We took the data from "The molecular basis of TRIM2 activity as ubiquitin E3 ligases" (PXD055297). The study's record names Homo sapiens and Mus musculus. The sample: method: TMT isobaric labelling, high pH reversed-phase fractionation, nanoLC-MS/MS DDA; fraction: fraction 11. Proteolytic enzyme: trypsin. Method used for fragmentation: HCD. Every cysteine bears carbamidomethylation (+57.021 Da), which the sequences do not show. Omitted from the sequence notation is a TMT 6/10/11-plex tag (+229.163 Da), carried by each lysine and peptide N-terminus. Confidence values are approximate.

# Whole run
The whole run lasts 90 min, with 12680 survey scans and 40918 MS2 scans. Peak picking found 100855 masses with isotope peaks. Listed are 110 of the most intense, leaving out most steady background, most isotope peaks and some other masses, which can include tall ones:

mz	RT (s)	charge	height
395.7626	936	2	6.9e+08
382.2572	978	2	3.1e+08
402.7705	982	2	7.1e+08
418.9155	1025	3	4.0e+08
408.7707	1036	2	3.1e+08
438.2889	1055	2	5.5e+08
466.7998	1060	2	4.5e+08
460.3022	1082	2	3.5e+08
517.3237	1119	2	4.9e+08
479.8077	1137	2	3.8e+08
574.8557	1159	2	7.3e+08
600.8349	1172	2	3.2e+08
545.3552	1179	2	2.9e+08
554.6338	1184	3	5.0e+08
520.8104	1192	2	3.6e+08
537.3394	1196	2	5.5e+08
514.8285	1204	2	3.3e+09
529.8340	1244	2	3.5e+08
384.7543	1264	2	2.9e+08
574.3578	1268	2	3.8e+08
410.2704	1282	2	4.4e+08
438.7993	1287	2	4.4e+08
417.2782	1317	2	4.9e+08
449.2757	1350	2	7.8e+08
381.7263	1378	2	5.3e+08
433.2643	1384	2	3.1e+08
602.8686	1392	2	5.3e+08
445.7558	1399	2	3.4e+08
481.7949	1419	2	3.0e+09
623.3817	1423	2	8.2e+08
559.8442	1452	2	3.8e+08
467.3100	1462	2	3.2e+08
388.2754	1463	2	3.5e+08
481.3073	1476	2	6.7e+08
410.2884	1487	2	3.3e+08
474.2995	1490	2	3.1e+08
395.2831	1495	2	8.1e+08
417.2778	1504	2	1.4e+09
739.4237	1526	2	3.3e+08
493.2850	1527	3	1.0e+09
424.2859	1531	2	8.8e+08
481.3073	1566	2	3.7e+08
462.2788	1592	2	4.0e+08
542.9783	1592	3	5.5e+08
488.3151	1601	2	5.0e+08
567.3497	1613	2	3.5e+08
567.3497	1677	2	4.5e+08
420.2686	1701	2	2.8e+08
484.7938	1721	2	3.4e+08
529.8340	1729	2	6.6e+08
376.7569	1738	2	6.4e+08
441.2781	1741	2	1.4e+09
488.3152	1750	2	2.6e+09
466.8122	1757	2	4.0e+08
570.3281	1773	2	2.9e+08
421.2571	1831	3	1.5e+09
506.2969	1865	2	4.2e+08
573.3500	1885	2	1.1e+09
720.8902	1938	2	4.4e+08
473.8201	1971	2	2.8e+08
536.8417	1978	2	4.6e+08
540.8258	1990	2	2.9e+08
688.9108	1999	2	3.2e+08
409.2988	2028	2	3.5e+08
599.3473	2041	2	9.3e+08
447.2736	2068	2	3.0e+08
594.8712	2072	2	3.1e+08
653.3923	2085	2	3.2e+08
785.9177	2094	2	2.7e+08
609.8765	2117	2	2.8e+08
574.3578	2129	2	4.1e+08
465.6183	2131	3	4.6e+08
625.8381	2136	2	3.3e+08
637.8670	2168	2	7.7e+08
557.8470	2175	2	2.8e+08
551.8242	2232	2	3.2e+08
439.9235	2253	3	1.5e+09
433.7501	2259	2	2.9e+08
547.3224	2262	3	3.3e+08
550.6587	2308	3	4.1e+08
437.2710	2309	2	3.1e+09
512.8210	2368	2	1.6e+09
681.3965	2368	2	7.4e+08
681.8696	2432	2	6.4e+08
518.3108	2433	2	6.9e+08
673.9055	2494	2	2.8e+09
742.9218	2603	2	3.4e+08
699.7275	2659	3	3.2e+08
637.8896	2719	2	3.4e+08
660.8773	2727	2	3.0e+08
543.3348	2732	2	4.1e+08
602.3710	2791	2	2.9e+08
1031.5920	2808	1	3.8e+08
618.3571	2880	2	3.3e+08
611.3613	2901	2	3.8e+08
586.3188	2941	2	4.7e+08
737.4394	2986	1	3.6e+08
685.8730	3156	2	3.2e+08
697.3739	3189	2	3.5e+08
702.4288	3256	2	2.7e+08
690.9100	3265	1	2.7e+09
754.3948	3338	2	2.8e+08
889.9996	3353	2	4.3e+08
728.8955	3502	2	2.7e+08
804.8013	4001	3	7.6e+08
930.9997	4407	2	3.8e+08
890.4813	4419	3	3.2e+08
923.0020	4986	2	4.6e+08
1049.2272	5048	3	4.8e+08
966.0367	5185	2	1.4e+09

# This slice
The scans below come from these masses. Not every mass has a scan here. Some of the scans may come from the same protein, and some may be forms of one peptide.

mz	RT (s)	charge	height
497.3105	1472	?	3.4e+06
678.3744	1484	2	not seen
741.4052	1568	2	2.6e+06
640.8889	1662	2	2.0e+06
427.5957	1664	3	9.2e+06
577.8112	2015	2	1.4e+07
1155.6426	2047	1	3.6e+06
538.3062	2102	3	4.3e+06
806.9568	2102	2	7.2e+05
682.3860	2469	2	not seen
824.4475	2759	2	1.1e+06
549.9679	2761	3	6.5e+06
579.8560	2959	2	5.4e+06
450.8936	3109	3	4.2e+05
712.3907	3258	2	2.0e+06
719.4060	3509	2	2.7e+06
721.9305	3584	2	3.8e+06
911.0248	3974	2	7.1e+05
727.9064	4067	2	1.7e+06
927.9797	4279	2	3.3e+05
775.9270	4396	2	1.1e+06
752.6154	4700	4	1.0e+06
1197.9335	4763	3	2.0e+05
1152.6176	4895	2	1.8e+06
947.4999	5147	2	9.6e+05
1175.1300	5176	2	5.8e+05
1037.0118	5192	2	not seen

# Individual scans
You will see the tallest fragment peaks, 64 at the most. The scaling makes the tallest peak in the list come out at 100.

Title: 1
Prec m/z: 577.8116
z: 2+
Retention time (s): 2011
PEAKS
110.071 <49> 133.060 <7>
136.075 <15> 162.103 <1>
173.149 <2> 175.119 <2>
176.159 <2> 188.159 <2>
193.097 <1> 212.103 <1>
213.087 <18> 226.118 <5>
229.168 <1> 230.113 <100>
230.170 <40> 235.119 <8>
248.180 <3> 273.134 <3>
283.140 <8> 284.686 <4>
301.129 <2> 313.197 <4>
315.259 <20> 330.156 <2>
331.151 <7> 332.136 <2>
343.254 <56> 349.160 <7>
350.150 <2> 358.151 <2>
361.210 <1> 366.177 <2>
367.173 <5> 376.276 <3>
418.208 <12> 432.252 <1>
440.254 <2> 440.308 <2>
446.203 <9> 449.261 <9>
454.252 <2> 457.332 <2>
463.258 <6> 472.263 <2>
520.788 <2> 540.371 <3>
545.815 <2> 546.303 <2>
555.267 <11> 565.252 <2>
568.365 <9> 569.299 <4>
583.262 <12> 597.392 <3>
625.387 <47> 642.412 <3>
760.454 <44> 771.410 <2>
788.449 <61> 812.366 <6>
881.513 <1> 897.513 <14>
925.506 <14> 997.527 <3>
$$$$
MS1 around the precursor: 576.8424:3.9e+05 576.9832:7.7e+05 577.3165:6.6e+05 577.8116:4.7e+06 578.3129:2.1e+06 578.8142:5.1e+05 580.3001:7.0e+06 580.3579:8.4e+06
Fragment ions: 133.060 is y(1) | 230.113 is y(2) | 367.173 is y(3) | 812.366 is y(7) | 343.254 is b(1) | 440.308 is b(2) | 568.365 is b(3) | 625.387 is b(4) | 788.449 is b(5) | 925.506 is b(6) | 463.258 is b(6)^2+ | 212.103 is y(2)-H2O | 213.087 is y(2)-NH3 | 349.160 is y(3)-H2O | 350.150 is y(3)-NH3 | 454.252 is b(6)-H2O^2+ | 315.259 is a(1) | 540.371 is a(3) | 597.392 is a(4) | 760.454 is a(5) | 897.513 is a(6) | 569.299 is parent-NH3^2+ | 226.118 is PQ internal | 235.119 is HP internal | 273.134 is YH-CO internal | 283.140 is PQG internal | 301.129 is YH internal | 358.151 is GYH internal | 446.203 is PQGY internal | 583.262 is PQGYH internal | 110.071 is immonium H | 136.075 is immonium Y | 230.170 is intact tag
Match: LPQGYHPN (99%)
Source protein: Microtubule-actin cross-linking factor 1, isoforms 1/2/3/4 (Macf1, Q9QXZ0)

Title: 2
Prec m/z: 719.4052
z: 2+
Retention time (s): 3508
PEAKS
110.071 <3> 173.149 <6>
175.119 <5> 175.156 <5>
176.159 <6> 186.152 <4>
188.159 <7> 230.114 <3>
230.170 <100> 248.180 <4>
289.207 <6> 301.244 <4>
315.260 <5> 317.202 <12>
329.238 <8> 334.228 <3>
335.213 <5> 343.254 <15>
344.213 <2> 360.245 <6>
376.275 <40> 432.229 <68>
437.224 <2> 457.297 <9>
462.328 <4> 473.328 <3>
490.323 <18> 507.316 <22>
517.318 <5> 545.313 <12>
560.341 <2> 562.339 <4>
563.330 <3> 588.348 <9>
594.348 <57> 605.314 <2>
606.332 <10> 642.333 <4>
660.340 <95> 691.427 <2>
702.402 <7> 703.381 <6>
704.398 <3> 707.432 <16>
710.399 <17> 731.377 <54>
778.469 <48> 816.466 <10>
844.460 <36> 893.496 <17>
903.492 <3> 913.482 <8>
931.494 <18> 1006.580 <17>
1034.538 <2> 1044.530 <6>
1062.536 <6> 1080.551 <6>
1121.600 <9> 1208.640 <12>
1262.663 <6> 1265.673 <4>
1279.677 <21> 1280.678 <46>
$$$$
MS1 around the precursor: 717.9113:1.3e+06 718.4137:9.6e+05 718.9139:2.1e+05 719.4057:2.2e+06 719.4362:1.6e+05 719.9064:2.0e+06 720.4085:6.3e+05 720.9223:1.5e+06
Fragment ions: 376.275 is y(1) | 507.316 is y(2) | 594.348 is y(3) | 707.432 is y(4) | 778.469 is y(5) | 893.496 is y(6) | 1006.580 is y(7) | 1121.600 is y(8) | 317.202 is b(1) | 432.229 is b(2) | 545.313 is b(3) | 660.340 is b(4) | 731.377 is b(5) | 844.460 is b(6) | 931.494 is b(7) | 1062.536 is b(8) | 642.333 is b(4)-H2O | 913.482 is b(7)-H2O | 1044.530 is b(8)-H2O | 289.207 is a(1) | 517.318 is a(3) | 703.381 is a(5) | 816.466 is a(6) | 1034.538 is a(8) | 710.399 is parent-H2O^2+ | 230.170 is intact tag
Match: SDLDAISMK (99%)
Source protein: Microtubule-actin cross-linking factor 1, isoforms 1/2/3/4 (Macf1, Q9QXZ0)

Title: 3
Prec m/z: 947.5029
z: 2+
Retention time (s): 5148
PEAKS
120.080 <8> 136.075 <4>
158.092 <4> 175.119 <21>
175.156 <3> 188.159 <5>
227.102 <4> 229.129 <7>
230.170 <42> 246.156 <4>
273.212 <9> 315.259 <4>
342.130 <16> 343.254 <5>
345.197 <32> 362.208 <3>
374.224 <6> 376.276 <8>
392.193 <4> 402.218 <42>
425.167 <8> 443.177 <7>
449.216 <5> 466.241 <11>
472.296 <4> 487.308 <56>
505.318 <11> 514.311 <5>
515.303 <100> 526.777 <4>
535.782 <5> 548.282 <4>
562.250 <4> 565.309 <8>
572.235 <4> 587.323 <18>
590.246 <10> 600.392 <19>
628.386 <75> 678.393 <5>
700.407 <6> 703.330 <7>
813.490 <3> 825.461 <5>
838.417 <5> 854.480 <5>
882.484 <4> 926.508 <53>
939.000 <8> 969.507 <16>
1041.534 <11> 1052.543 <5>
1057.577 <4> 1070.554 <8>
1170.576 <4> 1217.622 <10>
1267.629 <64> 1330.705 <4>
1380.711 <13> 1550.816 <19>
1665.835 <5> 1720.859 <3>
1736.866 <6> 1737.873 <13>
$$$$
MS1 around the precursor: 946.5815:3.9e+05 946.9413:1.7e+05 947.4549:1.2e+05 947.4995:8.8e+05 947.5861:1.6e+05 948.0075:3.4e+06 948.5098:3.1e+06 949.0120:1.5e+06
Fragment ions: 376.276 is y(1) | 505.318 is y(2) | 838.417 is y(5) | 343.254 is b(1) | 472.296 is b(2) | 587.323 is b(3) | 700.407 is b(4) | 813.490 is b(5) | 487.308 is y(2)-H2O | 315.259 is a(1) | 230.170 is intact tag
Match: LEDLLQDSMDEK (90%)
Source protein: Microtubule-actin cross-linking factor 1, isoforms 1/2/3/4 (Macf1, Q9QXZ0)
Probable second peptide in the scan: DGLLPEDTFIVGYAR (2+), giving 175.119 is y(1) | 246.156 is y(2) | 402.218 is b(2) | 466.241 is y(4) | 515.303 is b(3) | 565.309 is y(5) | 628.386 is b(4) | 678.393 is y(6) | 825.461 is y(7) | 854.480 is b(6) | 926.508 is y(8) | 969.507 is b(7) | 1041.534 is y(9) | 1070.554 is b(8) | 1170.576 is y(10) | 1217.622 is b(9) | 1267.629 is y(11) | 1330.705 is b(10) | 1380.711 is y(12) | 1550.816 is y(14)

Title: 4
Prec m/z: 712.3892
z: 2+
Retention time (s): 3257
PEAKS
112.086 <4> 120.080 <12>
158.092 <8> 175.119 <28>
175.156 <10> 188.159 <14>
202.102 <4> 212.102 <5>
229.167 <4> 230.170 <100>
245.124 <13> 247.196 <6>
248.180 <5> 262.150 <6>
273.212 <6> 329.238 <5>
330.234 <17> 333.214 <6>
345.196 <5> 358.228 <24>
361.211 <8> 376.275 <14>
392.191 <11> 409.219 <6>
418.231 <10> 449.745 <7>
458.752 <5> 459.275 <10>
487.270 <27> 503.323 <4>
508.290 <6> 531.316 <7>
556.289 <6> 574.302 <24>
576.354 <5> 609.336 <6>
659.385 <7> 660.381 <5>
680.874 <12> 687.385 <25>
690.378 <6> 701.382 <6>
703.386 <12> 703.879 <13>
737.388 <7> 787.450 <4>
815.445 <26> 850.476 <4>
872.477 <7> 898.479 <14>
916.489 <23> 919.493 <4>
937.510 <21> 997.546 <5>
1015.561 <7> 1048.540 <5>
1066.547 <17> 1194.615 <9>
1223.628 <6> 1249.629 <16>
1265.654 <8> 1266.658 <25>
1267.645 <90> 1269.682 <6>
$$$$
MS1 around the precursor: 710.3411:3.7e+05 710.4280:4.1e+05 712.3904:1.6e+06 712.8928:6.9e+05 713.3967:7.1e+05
Fragment ions: 175.119 is y(1) | 262.150 is y(2) | 409.219 is y(3) | 508.290 is y(4) | 609.336 is y(5) | 737.388 is y(6) | 850.476 is y(7) | 937.510 is y(8) | 1066.547 is y(9) | 358.228 is b(1) | 487.270 is b(2) | 574.302 is b(3) | 687.385 is b(4) | 815.445 is b(5) | 916.489 is b(6) | 1015.561 is b(7) | 158.092 is y(1)-NH3 | 245.124 is y(2)-NH3 | 392.191 is y(3)-NH3 | 919.493 is y(8)-H2O | 1048.540 is y(9)-H2O | 556.289 is b(3)-H2O | 898.479 is b(6)-H2O | 997.546 is b(7)-H2O | 330.234 is a(1) | 459.275 is a(2) | 787.450 is a(5) | 703.386 is parent-H2O^2+ | 703.879 is parent-NH3^2+ | 112.086 is immonium R-NH3 | 120.080 is immonium F | 230.170 is intact tag
Match: QESLQTVFSR (99%)
Source protein: Microtubule-actin cross-linking factor 1, isoforms 1/2/3/4 (Macf1, Q9QXZ0)

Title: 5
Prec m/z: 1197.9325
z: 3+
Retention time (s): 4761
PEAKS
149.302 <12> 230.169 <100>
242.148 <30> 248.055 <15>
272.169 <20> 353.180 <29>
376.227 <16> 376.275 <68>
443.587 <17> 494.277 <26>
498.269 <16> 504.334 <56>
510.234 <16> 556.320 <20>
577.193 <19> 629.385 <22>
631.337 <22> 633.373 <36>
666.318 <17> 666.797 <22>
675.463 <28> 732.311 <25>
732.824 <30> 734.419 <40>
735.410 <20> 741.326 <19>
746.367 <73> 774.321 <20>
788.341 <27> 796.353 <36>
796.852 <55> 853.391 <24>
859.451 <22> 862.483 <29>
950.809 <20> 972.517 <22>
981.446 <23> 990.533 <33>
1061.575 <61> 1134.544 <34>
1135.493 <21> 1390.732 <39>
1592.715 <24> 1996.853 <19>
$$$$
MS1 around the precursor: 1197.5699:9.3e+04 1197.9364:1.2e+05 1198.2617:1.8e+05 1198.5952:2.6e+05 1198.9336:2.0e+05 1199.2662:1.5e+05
Fragment ions: 376.275 is y(1) | 504.334 is y(2) | 633.373 is y(3) | 734.419 is y(4) | 862.483 is y(5) | 990.533 is y(6) | 1061.575 is y(7) | 1390.732 is y(10) | 494.277 is b(2) | 631.337 is b(3) | 746.367 is b(4) | 859.451 is b(5) | 732.311 is b(11)^2+ | 796.353 is b(12)^2+ | 972.517 is y(6)-H2O | 242.148 is QL internal | 498.269 is QLQQ internal | 230.169 is intact tag | 796.852 is b(12)^2+ isotope
Match: TYHDLCDGSANQLQQLQSELAQQTEQK (99%)
Source protein: Microtubule-actin cross-linking factor 1, isoforms 1/2/3/4 (Macf1, Q9QXZ0)

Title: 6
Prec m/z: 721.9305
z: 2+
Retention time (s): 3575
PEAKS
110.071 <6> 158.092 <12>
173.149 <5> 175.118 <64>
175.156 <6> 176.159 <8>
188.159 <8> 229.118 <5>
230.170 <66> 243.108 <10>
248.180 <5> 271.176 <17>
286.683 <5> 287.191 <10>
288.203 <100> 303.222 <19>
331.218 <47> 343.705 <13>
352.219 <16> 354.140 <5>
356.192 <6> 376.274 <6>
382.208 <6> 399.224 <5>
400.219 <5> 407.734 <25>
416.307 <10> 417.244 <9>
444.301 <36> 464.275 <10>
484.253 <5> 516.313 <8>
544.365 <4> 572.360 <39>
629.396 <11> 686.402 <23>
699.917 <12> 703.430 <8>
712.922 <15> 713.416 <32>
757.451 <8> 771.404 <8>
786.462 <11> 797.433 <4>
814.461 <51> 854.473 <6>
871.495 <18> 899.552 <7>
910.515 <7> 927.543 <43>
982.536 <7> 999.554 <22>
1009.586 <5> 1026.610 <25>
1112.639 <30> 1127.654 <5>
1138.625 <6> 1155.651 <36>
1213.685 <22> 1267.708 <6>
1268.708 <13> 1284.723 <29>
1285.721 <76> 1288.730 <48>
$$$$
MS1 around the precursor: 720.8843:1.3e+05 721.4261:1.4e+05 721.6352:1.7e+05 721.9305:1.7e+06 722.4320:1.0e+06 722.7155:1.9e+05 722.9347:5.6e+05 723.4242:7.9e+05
Fragment ions: 175.118 is y(1) | 288.203 is y(2) | 417.244 is y(3) | 516.313 is y(4) | 629.396 is y(5) | 757.451 is y(6) | 871.495 is y(7) | 999.554 is y(8) | 1112.639 is y(9) | 331.218 is b(1) | 444.301 is b(2) | 572.360 is b(3) | 686.402 is b(4) | 814.461 is b(5) | 927.543 is b(6) | 1026.610 is b(7) | 1155.651 is b(8) | 158.092 is y(1)-NH3 | 271.176 is y(2)-NH3 | 400.219 is y(3)-NH3 | 854.473 is y(7)-NH3 | 982.536 is y(8)-NH3 | 797.433 is b(5)-NH3 | 910.515 is b(6)-NH3 | 1009.586 is b(7)-NH3 | 1138.625 is b(8)-NH3 | 303.222 is a(1) | 416.307 is a(2) | 544.365 is a(3) | 786.462 is a(5) | 899.552 is a(6) | 1127.654 is a(8) | 712.922 is parent-H2O^2+ | 713.416 is parent-NH3^2+ | 229.118 is VE internal | 243.108 is QN internal | 356.192 is LQN internal | 484.253 is LQNQ internal | 230.170 is intact tag
Match: TLQNQLVELR (99%)
Source protein: Microtubule-actin cross-linking factor 1, isoforms 1/2/3/4 (Macf1, Q9QXZ0)

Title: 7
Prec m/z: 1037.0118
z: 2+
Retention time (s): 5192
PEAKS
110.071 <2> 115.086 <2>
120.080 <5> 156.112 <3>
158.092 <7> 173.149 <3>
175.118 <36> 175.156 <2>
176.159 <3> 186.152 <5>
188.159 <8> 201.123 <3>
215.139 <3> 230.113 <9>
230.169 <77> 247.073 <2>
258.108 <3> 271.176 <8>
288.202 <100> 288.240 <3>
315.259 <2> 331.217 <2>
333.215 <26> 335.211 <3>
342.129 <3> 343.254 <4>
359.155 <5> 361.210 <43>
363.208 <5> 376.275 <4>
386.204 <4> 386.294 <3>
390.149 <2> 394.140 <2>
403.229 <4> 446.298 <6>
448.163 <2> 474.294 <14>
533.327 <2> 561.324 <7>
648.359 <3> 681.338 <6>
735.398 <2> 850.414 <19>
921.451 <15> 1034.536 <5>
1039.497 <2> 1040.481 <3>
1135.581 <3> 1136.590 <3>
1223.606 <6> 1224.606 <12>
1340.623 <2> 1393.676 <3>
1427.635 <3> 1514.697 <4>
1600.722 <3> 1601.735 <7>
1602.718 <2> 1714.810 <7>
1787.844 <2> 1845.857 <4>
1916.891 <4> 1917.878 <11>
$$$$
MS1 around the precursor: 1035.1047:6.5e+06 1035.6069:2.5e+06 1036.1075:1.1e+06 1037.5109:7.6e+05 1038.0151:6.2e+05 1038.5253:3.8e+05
Fragment ions: 175.118 is y(1) | 288.202 is y(2) | 403.229 is y(3) | 681.338 is y(5) | 1039.497 is y(8) | 1223.606 is y(10) | 361.210 is b(1) | 474.294 is b(2) | 561.324 is b(3) | 648.359 is b(4) | 735.398 is b(5) | 850.414 is b(6) | 921.451 is b(7) | 1034.536 is b(8) | 1135.581 is b(9) | 158.092 is y(1)-NH3 | 271.176 is y(2)-NH3 | 386.204 is y(3)-NH3 | 333.215 is a(1) | 446.298 is a(2) | 533.327 is a(3) | 201.123 is LS internal | 215.139 is IT internal | 230.113 is TQ internal | 247.073 is MD internal | 258.108 is QE internal | 359.155 is TQE internal | 394.140 is FMD internal | 120.080 is immonium F | 230.169 is intact tag | 1136.590 is b(9) isotope
Match: MLSSSDAITQEFMDLR (50%); else MISSSDAITQEFMDLR (50%)
Leucine and isoleucine cannot be told apart here.
Source protein: Microtubule-actin cross-linking factor 1, isoforms 1/2/3/4 (Macf1, Q9QXZ0)

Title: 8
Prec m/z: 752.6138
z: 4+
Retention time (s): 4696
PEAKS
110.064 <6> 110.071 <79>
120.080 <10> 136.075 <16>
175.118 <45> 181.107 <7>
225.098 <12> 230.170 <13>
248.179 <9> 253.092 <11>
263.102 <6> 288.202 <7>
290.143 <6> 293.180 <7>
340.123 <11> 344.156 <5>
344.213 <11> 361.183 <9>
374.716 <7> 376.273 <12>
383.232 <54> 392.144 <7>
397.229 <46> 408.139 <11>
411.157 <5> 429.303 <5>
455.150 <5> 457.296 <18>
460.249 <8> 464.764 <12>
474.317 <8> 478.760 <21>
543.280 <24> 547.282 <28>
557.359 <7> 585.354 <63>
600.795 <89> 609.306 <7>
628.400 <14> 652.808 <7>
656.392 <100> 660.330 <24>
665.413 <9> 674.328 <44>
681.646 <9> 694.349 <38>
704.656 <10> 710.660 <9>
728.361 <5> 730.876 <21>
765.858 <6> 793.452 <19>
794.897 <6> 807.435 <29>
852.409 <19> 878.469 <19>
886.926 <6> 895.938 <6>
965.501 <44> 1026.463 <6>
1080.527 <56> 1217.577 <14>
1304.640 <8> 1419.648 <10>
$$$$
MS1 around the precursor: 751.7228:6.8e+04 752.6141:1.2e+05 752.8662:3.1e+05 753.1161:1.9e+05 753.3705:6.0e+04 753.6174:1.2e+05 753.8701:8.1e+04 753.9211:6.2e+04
Fragment ions: 175.118 is y(1) | 290.143 is y(2) | 361.183 is y(3) | 460.249 is y(4) | 547.282 is y(5) | 694.349 is y(6) | 807.435 is y(7) | 878.469 is y(8) | 965.501 is y(9) | 1080.527 is y(10) | 1217.577 is y(11) | 652.808 is y(12)^2+ | 1419.648 is y(13) | 1026.463 is y(18)^2+ | 344.213 is b(1) | 457.296 is b(2) | 585.354 is b(3) | 656.392 is b(4) | 793.452 is b(5) | 397.229 is b(5)^2+ | 478.760 is b(6)^2+ | 543.280 is b(7)^2+ | 600.795 is b(8)^2+ | 674.328 is b(9)^2+ | 730.876 is b(10)^2+ | 794.897 is b(11)^2+ | 852.409 is b(12)^2+ | 895.938 is b(13)^2+ | 681.646 is b(15)^3+ | 710.660 is b(16)^3+ | 344.156 is y(3)-NH3 | 886.926 is b(13)-H2O^2+ | 429.303 is a(2) | 557.359 is a(3) | 628.400 is a(4) | 225.098 is SH internal | 253.092 is HD internal | 263.102 is DF internal | 340.123 is DSH internal | 392.144 is EDF internal | 408.139 is YED internal | 455.150 is DSHD internal | 110.071 is immonium H | 120.080 is immonium F | 136.075 is immonium Y | 230.170 is intact tag
Match: NLQAHYEDFLQDSHDSALFSVADR (99%)
Source protein: Microtubule-actin cross-linking factor 1, isoforms 1/2/3/4 (Macf1, Q9QXZ0)

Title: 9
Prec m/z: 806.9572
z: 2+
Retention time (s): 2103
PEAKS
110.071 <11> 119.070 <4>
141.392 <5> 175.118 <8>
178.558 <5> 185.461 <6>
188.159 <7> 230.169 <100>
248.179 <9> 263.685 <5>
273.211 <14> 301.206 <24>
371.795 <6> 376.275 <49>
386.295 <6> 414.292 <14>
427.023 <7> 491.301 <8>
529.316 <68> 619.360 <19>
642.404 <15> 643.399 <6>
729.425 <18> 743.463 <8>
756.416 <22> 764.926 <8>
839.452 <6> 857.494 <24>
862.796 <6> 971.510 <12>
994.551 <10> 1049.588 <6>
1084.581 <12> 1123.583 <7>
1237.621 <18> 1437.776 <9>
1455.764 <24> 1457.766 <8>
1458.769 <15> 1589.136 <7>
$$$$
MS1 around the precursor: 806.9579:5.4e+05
Fragment ions: 376.275 is y(1) | 491.301 is y(2) | 619.360 is y(3) | 756.416 is y(4) | 971.510 is y(6) | 1084.581 is y(7) | 301.206 is b(1) | 414.292 is b(2) | 529.316 is b(3) | 642.404 is b(4) | 729.425 is b(5) | 857.494 is b(6) | 994.551 is b(7) | 1237.621 is b(9) | 273.211 is a(1) | 386.295 is a(2) | 110.071 is immonium H | 230.169 is intact tag
Match: ALDLSQHQDK (99%)
Source protein: Microtubule-actin cross-linking factor 1, isoforms 1/2/3/4 (Macf1, Q9QXZ0)

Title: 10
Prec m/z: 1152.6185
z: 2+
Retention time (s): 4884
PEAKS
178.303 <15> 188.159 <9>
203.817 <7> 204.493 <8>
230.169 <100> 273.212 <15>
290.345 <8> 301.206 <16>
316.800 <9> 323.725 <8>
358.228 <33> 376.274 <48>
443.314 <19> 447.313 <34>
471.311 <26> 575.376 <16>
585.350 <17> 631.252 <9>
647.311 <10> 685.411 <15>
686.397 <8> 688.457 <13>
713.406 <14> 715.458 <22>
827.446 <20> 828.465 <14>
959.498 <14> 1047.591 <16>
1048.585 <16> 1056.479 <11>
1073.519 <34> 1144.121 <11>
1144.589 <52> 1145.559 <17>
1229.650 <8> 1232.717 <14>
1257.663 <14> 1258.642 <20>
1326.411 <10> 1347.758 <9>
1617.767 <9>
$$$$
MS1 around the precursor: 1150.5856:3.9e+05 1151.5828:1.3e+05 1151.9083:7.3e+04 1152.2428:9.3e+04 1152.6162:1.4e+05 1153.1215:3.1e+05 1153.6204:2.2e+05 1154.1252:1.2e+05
Fragment ions: 376.274 is y(1) | 447.313 is y(2) | 575.376 is y(3) | 688.457 is y(4) | 1047.591 is y(7) | 301.206 is b(1) | 358.228 is b(2) | 471.311 is b(3) | 585.350 is b(4) | 713.406 is b(5) | 827.446 is b(6) | 1073.519 is b(8) | 1257.663 is b(10) | 1056.479 is b(8)-NH3 | 273.212 is a(1) | 443.314 is a(3) | 1229.650 is a(10) | 1144.121 is parent-NH3^2+ | 230.169 is intact tag | 1048.585 is y(7) isotope
Match: AGLNQNMDAITEELQAK (99%)
Source protein: Microtubule-actin cross-linking factor 1, isoforms 1/2/3/4 (Macf1, Q9QXZ0)

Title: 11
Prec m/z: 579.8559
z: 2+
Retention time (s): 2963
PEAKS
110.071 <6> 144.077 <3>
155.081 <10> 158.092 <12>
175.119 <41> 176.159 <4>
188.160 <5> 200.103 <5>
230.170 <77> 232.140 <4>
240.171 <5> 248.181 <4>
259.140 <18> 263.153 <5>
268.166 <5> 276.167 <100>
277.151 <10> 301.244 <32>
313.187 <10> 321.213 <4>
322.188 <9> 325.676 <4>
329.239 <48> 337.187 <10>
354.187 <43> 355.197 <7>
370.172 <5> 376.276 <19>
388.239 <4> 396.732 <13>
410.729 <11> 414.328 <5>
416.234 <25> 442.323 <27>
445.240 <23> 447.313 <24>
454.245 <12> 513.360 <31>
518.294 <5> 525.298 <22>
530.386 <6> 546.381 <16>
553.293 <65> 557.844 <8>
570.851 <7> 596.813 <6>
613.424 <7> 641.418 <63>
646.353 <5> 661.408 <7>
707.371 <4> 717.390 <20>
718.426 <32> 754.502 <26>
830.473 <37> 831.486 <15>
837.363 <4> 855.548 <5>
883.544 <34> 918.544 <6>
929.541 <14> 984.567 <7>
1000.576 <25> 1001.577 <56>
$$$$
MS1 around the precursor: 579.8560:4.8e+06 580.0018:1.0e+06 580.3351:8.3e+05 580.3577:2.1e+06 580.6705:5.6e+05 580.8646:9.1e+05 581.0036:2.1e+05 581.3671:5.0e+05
Fragment ions: 175.119 is y(1) | 276.167 is y(2) | 518.294 is y(4) | 646.353 is y(5) | 717.390 is y(6) | 830.473 is y(7) | 329.239 is b(1) | 442.323 is b(2) | 513.360 is b(3) | 641.418 is b(4) | 754.502 is b(5) | 883.544 is b(6) | 158.092 is y(1)-NH3 | 259.140 is y(2)-NH3 | 301.244 is a(1) | 414.328 is a(2) | 613.424 is a(4) | 855.548 is a(6) | 570.851 is parent-H2O^2+ | 200.103 is AQ internal | 313.187 is IAQ internal | 230.170 is intact tag
Match: VIAQLETR (99%)
Source protein: Microtubule-actin cross-linking factor 1, isoforms 1/2/3/4 (Macf1, Q9QXZ0)

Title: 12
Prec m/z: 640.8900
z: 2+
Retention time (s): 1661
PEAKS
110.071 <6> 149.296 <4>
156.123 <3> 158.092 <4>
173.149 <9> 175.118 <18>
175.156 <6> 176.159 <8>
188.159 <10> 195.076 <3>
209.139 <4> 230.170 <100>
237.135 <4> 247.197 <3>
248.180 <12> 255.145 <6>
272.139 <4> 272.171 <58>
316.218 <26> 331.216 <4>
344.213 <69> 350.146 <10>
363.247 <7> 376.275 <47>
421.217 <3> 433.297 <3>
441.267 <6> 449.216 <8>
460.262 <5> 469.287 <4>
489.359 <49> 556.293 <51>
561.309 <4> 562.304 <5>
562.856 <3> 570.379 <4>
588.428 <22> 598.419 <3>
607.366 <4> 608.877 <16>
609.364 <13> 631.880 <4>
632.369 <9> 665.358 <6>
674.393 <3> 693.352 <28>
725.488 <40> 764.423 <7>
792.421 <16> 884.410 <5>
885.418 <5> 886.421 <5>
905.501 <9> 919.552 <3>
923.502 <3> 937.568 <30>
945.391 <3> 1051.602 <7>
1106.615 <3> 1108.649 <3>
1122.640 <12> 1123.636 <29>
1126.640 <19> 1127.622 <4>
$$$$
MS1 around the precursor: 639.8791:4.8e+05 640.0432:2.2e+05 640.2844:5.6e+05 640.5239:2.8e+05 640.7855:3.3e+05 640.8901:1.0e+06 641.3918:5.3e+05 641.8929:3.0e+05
Fragment ions: 376.275 is y(1) | 489.359 is y(2) | 588.428 is y(3) | 725.488 is y(4) | 363.247 is y(4)^2+ | 937.568 is y(6) | 469.287 is y(6)^2+ | 344.213 is b(1) | 441.267 is b(2) | 556.293 is b(3) | 693.352 is b(4) | 792.421 is b(5) | 905.501 is b(6) | 919.552 is y(6)-H2O | 316.218 is a(1) | 665.358 is a(4) | 764.423 is a(5) | 631.880 is parent-H2O^2+ | 209.139 is HV-CO internal | 237.135 is HV internal | 350.146 is PDH internal | 449.216 is PDHV internal | 110.071 is immonium H | 230.170 is intact tag
Match: NPDHVLK (99%)
Source protein: Microtubule-actin cross-linking factor 1, isoforms 1/2/3/4 (Macf1, Q9QXZ0)

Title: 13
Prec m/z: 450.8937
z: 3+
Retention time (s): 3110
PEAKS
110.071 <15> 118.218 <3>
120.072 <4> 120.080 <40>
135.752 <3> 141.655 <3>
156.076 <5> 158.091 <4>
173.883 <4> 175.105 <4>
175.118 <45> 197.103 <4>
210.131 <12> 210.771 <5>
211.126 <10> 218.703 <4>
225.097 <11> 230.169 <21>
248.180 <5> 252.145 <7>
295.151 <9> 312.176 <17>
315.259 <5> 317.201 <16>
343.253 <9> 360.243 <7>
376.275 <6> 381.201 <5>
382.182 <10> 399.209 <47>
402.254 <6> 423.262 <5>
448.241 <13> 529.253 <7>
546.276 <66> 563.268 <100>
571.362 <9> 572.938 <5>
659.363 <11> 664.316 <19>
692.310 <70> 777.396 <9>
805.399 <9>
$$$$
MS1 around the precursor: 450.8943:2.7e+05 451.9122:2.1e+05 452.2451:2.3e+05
Fragment ions: 175.118 is y(1) | 312.176 is y(2) | 399.209 is y(3) | 546.276 is y(4) | 659.363 is y(5) | 317.201 is b(1) | 448.241 is b(2) | 563.268 is b(3) | 692.310 is b(4) | 805.399 is b(5) | 158.091 is y(1)-NH3 | 295.151 is y(2)-NH3 | 381.201 is y(3)-H2O | 382.182 is y(3)-NH3 | 529.253 is y(4)-NH3 | 664.316 is a(4) | 777.396 is a(5) | 197.103 is SH-CO internal | 225.097 is SH internal | 110.071 is immonium H | 120.080 is immonium F | 230.169 is intact tag
Match: SMDELFSHR (99%)
Source protein: Microtubule-actin cross-linking factor 1, isoforms 1/2/3/4 (Macf1, Q9QXZ0)

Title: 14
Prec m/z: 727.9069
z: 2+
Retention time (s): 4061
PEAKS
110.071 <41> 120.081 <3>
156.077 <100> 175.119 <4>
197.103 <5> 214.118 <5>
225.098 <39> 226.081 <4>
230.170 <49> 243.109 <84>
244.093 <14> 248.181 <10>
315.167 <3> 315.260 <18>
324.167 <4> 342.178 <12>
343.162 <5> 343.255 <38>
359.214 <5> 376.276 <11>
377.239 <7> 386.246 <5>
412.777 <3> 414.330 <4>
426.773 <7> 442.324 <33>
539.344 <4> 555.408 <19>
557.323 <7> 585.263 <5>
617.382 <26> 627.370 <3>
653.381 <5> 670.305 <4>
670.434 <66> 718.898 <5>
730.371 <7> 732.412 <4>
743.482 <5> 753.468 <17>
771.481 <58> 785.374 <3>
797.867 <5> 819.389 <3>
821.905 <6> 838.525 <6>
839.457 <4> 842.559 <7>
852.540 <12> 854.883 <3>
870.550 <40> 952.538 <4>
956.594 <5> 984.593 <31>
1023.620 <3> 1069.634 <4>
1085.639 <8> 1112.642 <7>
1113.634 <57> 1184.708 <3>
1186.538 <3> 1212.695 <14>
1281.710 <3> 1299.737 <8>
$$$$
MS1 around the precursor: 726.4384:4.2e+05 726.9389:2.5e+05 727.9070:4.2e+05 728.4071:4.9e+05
Fragment ions: 156.077 is y(1) | 243.109 is y(2) | 342.178 is y(3) | 585.263 is y(5) | 785.374 is y(7) | 343.255 is b(1) | 442.324 is b(2) | 555.408 is b(3) | 670.434 is b(4) | 771.481 is b(5) | 870.550 is b(6) | 984.593 is b(7) | 1113.634 is b(8) | 1212.695 is b(9) | 1299.737 is b(10) | 225.098 is y(2)-H2O | 324.167 is y(3)-H2O | 753.468 is b(5)-H2O | 852.540 is b(6)-H2O | 315.260 is a(1) | 414.330 is a(2) | 743.482 is a(5) | 842.559 is a(6) | 956.594 is a(7) | 1085.639 is a(8) | 1184.708 is a(9) | 718.898 is parent-H2O^2+ | 214.118 is VN internal | 226.081 is NE-H2O internal | 244.093 is NE internal | 315.167 is TVN internal | 343.162 is VNE internal | 110.071 is immonium H | 230.170 is intact tag
Match: LVLDTVNEVSH (99%)
Source protein: Microtubule-actin cross-linking factor 1, isoforms 1/2/3/4 (Macf1, Q9QXZ0)

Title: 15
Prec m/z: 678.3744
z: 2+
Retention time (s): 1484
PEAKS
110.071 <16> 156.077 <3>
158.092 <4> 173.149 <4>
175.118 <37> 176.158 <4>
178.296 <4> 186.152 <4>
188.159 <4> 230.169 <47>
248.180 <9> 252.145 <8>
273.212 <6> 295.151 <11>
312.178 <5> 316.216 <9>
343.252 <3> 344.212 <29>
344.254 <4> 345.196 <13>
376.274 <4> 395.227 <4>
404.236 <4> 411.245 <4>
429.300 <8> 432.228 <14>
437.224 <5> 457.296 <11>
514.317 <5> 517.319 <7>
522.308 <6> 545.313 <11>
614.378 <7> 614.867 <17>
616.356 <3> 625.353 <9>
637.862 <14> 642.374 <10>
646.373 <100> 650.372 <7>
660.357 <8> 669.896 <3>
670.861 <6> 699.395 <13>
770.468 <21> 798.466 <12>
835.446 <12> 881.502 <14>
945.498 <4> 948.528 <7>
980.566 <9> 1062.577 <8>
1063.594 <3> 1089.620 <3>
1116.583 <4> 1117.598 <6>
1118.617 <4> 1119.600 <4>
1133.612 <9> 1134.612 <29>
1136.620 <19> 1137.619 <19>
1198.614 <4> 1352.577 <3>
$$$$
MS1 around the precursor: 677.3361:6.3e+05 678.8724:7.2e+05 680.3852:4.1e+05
Fragment ions: 175.118 is y(1) | 312.178 is y(2) | 411.245 is y(3) | 344.212 is b(1) | 457.296 is b(2) | 514.317 is b(3) | 642.374 is b(4) | 699.395 is b(5) | 798.466 is b(6) | 945.498 is b(7) | 158.092 is y(1)-NH3 | 295.151 is y(2)-NH3 | 650.372 is y(6)-CH4SO | 835.446 is y(8)-CH4SO | 948.528 is y(9)-CH4SO | 625.353 is b(4)-NH3 | 881.502 is b(7)-CH4SO | 980.566 is b(8)-CH4SO | 316.216 is a(1) | 429.300 is a(2) | 614.378 is a(4) | 770.468 is a(6) | 646.373 is parent-CH4SO^2+ | 110.071 is immonium H | 230.169 is intact tag
Match: NLGQGVM[Oxidation]VHR (99%)
Source protein: Epoxide hydrolase 1 (Ephx1, Q9D379)

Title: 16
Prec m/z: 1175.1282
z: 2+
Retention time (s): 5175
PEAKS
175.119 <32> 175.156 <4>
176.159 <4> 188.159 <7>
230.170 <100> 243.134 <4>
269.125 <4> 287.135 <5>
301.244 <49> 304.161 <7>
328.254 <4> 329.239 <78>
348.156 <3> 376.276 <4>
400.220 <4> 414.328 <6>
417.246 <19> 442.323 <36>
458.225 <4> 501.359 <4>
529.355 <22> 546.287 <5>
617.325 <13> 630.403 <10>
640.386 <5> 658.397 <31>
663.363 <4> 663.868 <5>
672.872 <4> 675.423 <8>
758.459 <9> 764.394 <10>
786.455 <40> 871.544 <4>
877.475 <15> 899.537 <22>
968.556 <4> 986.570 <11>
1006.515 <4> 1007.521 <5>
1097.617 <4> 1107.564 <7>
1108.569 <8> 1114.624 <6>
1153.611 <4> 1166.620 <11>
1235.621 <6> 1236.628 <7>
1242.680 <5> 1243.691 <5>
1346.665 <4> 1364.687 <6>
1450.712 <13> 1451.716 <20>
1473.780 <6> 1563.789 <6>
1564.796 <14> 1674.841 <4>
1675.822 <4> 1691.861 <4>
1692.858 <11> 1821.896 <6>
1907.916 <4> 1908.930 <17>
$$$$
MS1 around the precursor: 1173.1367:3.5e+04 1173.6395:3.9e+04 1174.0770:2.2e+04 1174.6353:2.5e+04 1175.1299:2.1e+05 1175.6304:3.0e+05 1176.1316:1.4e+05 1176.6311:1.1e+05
Fragment ions: 175.119 is y(1) | 304.161 is y(2) | 417.246 is y(3) | 546.287 is y(4) | 617.325 is y(5) | 764.394 is y(6) | 877.475 is y(7) | 1006.515 is y(8) | 1107.564 is y(9) | 1235.621 is y(10) | 1450.712 is y(12) | 1563.789 is y(13) | 1691.861 is y(14) | 1907.916 is y(16) | 329.239 is b(1) | 442.323 is b(2) | 529.355 is b(3) | 658.397 is b(4) | 786.455 is b(5) | 899.537 is b(6) | 986.570 is b(7) | 1114.624 is b(8) | 1242.680 is b(9) | 287.135 is y(2)-NH3 | 400.220 is y(3)-NH3 | 1346.665 is y(11)-NH3 | 1674.841 is y(14)-NH3 | 640.386 is b(4)-H2O | 968.556 is b(7)-H2O | 301.244 is a(1) | 414.328 is a(2) | 501.359 is a(3) | 630.403 is a(4) | 758.459 is a(5) | 871.544 is a(6) | 1166.620 is parent-NH3^2+ | 243.134 is EL internal | 348.156 is FAE internal | 458.225 is LSEQ internal | 230.170 is intact tag | 1007.521 is y(8) isotope | 1108.569 is y(9) isotope | 1236.628 is y(10) isotope | 1243.691 is b(9) isotope | 1451.716 is y(12) isotope
Match: VLSEQLSQQTELFAEIER (99%)
Source protein: Microtubule-actin cross-linking factor 1, isoforms 1/2/3/4 (Macf1, Q9QXZ0)

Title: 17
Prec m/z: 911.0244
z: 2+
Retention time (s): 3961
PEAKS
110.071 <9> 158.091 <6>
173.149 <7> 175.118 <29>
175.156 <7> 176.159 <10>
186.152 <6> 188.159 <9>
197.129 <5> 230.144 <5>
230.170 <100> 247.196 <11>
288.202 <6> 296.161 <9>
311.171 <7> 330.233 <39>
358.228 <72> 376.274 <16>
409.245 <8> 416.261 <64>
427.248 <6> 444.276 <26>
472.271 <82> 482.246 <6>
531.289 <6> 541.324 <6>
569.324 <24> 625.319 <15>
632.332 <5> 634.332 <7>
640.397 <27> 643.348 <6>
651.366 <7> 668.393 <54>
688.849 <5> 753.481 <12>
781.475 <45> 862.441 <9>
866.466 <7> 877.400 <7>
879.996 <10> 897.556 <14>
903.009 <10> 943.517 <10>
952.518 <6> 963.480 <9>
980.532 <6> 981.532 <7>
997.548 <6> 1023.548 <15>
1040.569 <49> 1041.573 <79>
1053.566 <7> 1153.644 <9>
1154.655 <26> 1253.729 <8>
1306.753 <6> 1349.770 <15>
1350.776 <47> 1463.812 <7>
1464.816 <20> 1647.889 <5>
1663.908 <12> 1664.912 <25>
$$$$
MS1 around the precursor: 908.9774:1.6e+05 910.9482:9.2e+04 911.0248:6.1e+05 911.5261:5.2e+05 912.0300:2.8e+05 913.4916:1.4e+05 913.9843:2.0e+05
Fragment ions: 175.118 is y(1) | 288.202 is y(2) | 416.261 is y(3) | 531.289 is y(4) | 632.332 is y(5) | 943.517 is y(8) | 1040.569 is y(9) | 1153.644 is y(10) | 1349.770 is y(12) | 1463.812 is y(13) | 358.228 is b(1) | 472.271 is b(2) | 569.324 is b(3) | 668.393 is b(4) | 781.475 is b(5) | 158.091 is y(1)-NH3 | 1023.548 is y(9)-NH3 | 651.366 is b(4)-NH3 | 330.233 is a(1) | 444.276 is a(2) | 541.324 is a(3) | 640.397 is a(4) | 753.481 is a(5) | 197.129 is PV internal | 296.161 is PPT internal | 311.171 is NPV internal | 409.245 is LPPT internal | 625.319 is PPTITD internal | 230.170 is intact tag
Match: QNPVLPPTITDQIR (99%)
Source protein: General transcription factor IIH subunit 4 (Gtf2h4, O70422)

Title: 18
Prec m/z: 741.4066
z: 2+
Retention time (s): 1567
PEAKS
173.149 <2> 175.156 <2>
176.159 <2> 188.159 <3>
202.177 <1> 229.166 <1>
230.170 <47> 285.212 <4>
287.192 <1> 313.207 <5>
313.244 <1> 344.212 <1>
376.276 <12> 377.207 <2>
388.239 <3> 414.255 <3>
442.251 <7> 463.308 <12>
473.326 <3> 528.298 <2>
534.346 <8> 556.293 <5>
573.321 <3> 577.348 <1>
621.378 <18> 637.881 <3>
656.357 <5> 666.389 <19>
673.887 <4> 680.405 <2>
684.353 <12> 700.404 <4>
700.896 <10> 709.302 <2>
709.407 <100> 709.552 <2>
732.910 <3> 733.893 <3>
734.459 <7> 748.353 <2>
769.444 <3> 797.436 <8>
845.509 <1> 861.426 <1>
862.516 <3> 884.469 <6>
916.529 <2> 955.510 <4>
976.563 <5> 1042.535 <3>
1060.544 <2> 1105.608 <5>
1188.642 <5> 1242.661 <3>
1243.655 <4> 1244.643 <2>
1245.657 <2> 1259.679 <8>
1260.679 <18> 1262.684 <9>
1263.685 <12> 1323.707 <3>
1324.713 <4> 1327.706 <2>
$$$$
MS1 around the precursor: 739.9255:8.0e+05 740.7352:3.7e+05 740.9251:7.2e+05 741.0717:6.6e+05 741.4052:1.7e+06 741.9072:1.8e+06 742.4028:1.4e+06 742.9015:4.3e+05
Fragment ions: 376.276 is y(1) | 463.308 is y(2) | 534.346 is y(3) | 621.378 is y(4) | 734.459 is y(5) | 862.516 is y(6) | 976.563 is y(7) | 1105.608 is y(8) | 377.207 is b(1) | 748.353 is b(4) | 861.426 is b(5) | 442.251 is b(2)-CH4SO | 556.293 is b(3)-CH4SO | 684.353 is b(4)-CH4SO | 797.436 is b(5)-CH4SO | 884.469 is b(6)-CH4SO | 955.510 is b(7)-CH4SO | 1042.535 is b(8)-CH4SO | 709.407 is parent-CH4SO^2+ | 230.170 is intact tag
Match: M[Oxidation]ENQLSASK (99%)
Source protein: Microtubule-actin cross-linking factor 1, isoforms 1/2/3/4 (Macf1, Q9QXZ0)

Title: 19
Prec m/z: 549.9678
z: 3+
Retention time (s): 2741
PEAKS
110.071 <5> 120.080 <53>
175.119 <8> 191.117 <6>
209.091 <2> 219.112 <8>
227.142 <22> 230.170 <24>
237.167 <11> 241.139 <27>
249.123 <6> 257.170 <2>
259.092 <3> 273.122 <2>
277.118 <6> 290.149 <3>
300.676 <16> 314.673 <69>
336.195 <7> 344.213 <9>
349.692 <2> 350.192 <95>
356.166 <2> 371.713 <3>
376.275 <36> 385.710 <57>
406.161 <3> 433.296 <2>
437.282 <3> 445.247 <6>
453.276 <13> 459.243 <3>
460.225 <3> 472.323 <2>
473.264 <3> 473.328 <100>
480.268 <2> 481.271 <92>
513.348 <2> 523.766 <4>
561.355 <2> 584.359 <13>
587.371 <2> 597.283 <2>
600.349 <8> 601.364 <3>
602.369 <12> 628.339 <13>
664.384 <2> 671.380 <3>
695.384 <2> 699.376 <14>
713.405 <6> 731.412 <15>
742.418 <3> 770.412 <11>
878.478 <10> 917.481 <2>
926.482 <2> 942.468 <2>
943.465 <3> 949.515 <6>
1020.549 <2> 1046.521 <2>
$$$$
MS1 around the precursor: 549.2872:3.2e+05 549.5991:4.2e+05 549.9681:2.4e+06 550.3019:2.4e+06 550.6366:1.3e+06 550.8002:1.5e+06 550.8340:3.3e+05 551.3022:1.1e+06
Fragment ions: 376.275 is y(1) | 473.328 is y(2) | 237.167 is y(2)^2+ | 602.369 is y(3) | 731.412 is y(4) | 878.478 is y(5) | 949.515 is y(6) | 1020.549 is y(7) | 344.213 is b(2) | 481.271 is b(3) | 241.139 is b(3)^2+ | 628.339 is b(4) | 314.673 is b(4)^2+ | 699.376 is b(5) | 350.192 is b(5)^2+ | 770.412 is b(6) | 385.710 is b(6)^2+ | 917.481 is b(7) | 459.243 is b(7)^2+ | 1046.521 is b(8) | 523.766 is b(8)^2+ | 584.359 is y(3)-H2O | 713.405 is y(4)-H2O | 453.276 is a(3) | 671.380 is a(5) | 742.418 is a(6) | 191.117 is FA-CO internal | 219.112 is FA internal | 249.123 is FE-CO internal | 259.092 is EE internal | 277.118 is FE internal | 290.149 is FAA internal | 406.161 is FEE internal | 110.071 is immonium H | 120.080 is immonium F | 230.170 is intact tag
Match: GGHFAAFEEPK (99%)
Source protein: Epoxide hydrolase 1 (Ephx1, Q9D379)

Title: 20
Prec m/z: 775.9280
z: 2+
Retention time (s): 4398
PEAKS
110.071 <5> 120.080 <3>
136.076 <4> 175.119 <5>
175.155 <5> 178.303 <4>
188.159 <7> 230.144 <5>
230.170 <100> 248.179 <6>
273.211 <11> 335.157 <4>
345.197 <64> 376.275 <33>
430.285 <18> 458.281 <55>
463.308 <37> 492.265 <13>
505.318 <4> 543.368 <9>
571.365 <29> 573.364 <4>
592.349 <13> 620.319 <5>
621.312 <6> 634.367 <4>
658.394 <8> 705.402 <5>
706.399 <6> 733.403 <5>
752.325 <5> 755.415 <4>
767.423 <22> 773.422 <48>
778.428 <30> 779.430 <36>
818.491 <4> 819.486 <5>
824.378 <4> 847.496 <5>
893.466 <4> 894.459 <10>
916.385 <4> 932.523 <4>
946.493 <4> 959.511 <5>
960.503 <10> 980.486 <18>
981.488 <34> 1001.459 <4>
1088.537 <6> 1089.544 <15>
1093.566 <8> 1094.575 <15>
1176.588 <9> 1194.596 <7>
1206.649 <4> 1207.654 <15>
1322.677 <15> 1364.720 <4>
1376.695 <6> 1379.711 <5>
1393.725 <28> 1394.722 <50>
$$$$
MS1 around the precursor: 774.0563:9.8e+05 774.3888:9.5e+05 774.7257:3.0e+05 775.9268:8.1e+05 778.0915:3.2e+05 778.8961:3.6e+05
Fragment ions: 376.275 is y(1) | 463.308 is y(2) | 592.349 is y(3) | 778.428 is y(4) | 980.486 is y(6) | 1093.566 is y(7) | 1206.649 is y(8) | 345.197 is b(1) | 458.281 is b(2) | 571.365 is b(3) | 658.394 is b(4) | 773.422 is b(5) | 959.511 is b(6) | 1088.537 is b(7) | 755.415 is b(5)-H2O | 430.285 is a(2) | 543.368 is a(3) | 230.170 is intact tag
Match: DLISDWESK (99%)
Source protein: Microtubule-actin cross-linking factor 1, isoforms 1/2/3/4 (Macf1, Q9QXZ0)

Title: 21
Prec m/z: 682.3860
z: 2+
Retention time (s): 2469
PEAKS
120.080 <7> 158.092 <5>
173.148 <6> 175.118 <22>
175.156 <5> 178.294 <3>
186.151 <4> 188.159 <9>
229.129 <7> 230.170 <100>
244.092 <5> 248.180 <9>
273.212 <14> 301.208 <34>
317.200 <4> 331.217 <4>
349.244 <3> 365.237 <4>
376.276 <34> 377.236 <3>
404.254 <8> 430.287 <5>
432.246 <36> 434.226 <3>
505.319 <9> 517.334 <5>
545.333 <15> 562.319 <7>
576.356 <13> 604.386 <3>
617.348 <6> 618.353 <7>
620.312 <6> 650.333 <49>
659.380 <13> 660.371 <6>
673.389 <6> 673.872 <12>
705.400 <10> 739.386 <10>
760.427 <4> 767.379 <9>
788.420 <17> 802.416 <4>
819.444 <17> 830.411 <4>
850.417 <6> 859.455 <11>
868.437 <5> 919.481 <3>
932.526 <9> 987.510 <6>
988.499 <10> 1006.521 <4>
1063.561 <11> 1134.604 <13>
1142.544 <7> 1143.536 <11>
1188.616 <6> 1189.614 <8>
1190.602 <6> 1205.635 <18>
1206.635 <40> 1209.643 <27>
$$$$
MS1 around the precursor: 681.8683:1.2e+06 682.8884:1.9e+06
Fragment ions: 376.276 is y(1) | 505.319 is y(2) | 576.356 is y(3) | 705.400 is y(4) | 819.444 is y(5) | 932.526 is y(6) | 1063.561 is y(7) | 301.208 is b(1) | 432.246 is b(2) | 545.333 is b(3) | 659.380 is b(4) | 788.420 is b(5) | 859.455 is b(6) | 988.499 is b(7) | 802.416 is y(5)-NH3 | 273.212 is a(1) | 404.254 is a(2) | 517.334 is a(3) | 760.427 is a(5) | 673.872 is parent-NH3^2+ | 230.170 is intact tag
Match: AMLNEAEK (99%)
Source protein: Microtubule-actin cross-linking factor 1, isoforms 1/2/3/4 (Macf1, Q9QXZ0)

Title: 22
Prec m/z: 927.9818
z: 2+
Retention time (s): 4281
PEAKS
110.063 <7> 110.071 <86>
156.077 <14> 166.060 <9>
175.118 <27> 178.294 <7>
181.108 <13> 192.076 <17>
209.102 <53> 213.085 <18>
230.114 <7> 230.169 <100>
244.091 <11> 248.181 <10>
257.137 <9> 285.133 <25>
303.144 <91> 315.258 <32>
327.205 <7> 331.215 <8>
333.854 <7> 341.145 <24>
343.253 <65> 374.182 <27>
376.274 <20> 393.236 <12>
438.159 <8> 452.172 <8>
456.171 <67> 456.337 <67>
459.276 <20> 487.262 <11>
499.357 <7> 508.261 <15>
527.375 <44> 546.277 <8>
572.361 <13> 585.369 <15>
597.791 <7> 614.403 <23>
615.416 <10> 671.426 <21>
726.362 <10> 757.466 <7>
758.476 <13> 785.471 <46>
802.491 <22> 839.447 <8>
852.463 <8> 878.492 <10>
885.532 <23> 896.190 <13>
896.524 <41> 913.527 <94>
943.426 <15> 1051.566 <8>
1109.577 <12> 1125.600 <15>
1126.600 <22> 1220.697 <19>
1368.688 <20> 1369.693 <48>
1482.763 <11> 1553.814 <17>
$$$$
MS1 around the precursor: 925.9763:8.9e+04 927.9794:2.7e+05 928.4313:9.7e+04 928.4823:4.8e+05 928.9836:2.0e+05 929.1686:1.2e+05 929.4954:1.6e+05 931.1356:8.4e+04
Fragment ions: 303.144 is y(2) | 374.182 is y(3) | 487.262 is y(4) | 343.253 is b(1) | 456.337 is b(2) | 527.375 is b(3) | 614.403 is b(4) | 671.426 is b(5) | 785.471 is b(6) | 913.527 is b(7) | 1125.600 is b(9) | 1368.688 is b(11) | 285.133 is y(2)-H2O | 315.258 is a(1) | 885.532 is a(7) | 181.108 is AH-CO internal | 209.102 is AH internal | 213.085 is PD internal | 244.091 is DQ internal | 341.145 is QPD internal | 456.171 is PDQD internal | 110.071 is immonium H | 230.169 is intact tag
Match: LLASGNQPDQDIAHF (99%)
Source protein: Microtubule-actin cross-linking factor 1, isoforms 1/2/3/4 (Macf1, Q9QXZ0)

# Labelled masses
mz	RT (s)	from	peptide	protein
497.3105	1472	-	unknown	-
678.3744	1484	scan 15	NLGQGVM[Oxidation]VHR	Ephx1
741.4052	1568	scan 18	M[Oxidation]ENQLSASK	Macf1
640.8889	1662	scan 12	NPDHVLK	Macf1
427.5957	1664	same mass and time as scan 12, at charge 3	NPDHVLK	Macf1
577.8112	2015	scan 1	LPQGYHPN	Macf1
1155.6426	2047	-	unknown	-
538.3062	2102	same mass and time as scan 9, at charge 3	ALDLSQHQDK	Macf1
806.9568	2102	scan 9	ALDLSQHQDK	Macf1
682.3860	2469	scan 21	AMLNEAEK	Macf1
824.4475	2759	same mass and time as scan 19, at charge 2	GGHFAAFEEPK	Ephx1
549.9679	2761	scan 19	GGHFAAFEEPK	Ephx1
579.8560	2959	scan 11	VIAQLETR	Macf1
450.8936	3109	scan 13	SMDELFSHR	Macf1
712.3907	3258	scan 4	QESLQTVFSR	Macf1
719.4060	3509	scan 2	SDLDAISMK	Macf1
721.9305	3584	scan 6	TLQNQLVELR	Macf1
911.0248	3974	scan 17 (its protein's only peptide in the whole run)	QNPVLPPTITDQIR	Gtf2h4 (rests on one peptide)
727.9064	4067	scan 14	LVLDTVNEVSH	Macf1
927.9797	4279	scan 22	LLASGNQPDQDIAHF	Macf1
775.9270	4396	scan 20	DLISDWESK	Macf1
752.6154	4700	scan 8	NLQAHYEDFLQDSHDSALFSVADR	Macf1
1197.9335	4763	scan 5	TYHDLCDGSANQLQQLQSELAQQTEQK	Macf1
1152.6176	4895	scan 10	AGLNQNMDAITEELQAK	Macf1
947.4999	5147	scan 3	LEDLLQDSMDEK	Macf1
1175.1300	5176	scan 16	VLSEQLSQQTELFAEIER	Macf1
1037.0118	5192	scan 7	MLSSSDAITQEFMDLR (I or L uncertain)	Macf1

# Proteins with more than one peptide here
- Scans 1, 2, 3, 4, 5, 6, 7, 8, 9, 10, 11, 12, 13, 14, 16, 18, 20, 21 and 22: 19 peptides of Microtubule-actin cross-linking factor 1, isoforms 1/2/3/4 (Macf1, Q9QXZ0). These scans cover residues 392-399, 824-835, 862-868, 992-1015, 1106-1114, 1259-1266, 1311-1328, 1374-1389, 1517-1543, 4205-4219, 4253-4262, 4333-4341, 4419-4428, 4836-4845, 4911-4918, 4949-4965, 5576-5586, 5686-5694 and 6307-6315 of its 7354 residues.
- Scans 15 and 19: 2 peptides of Epoxide hydrolase 1 (Ephx1, Q9D379). These scans cover residues 377-386 and 429-439 of its 455 residues.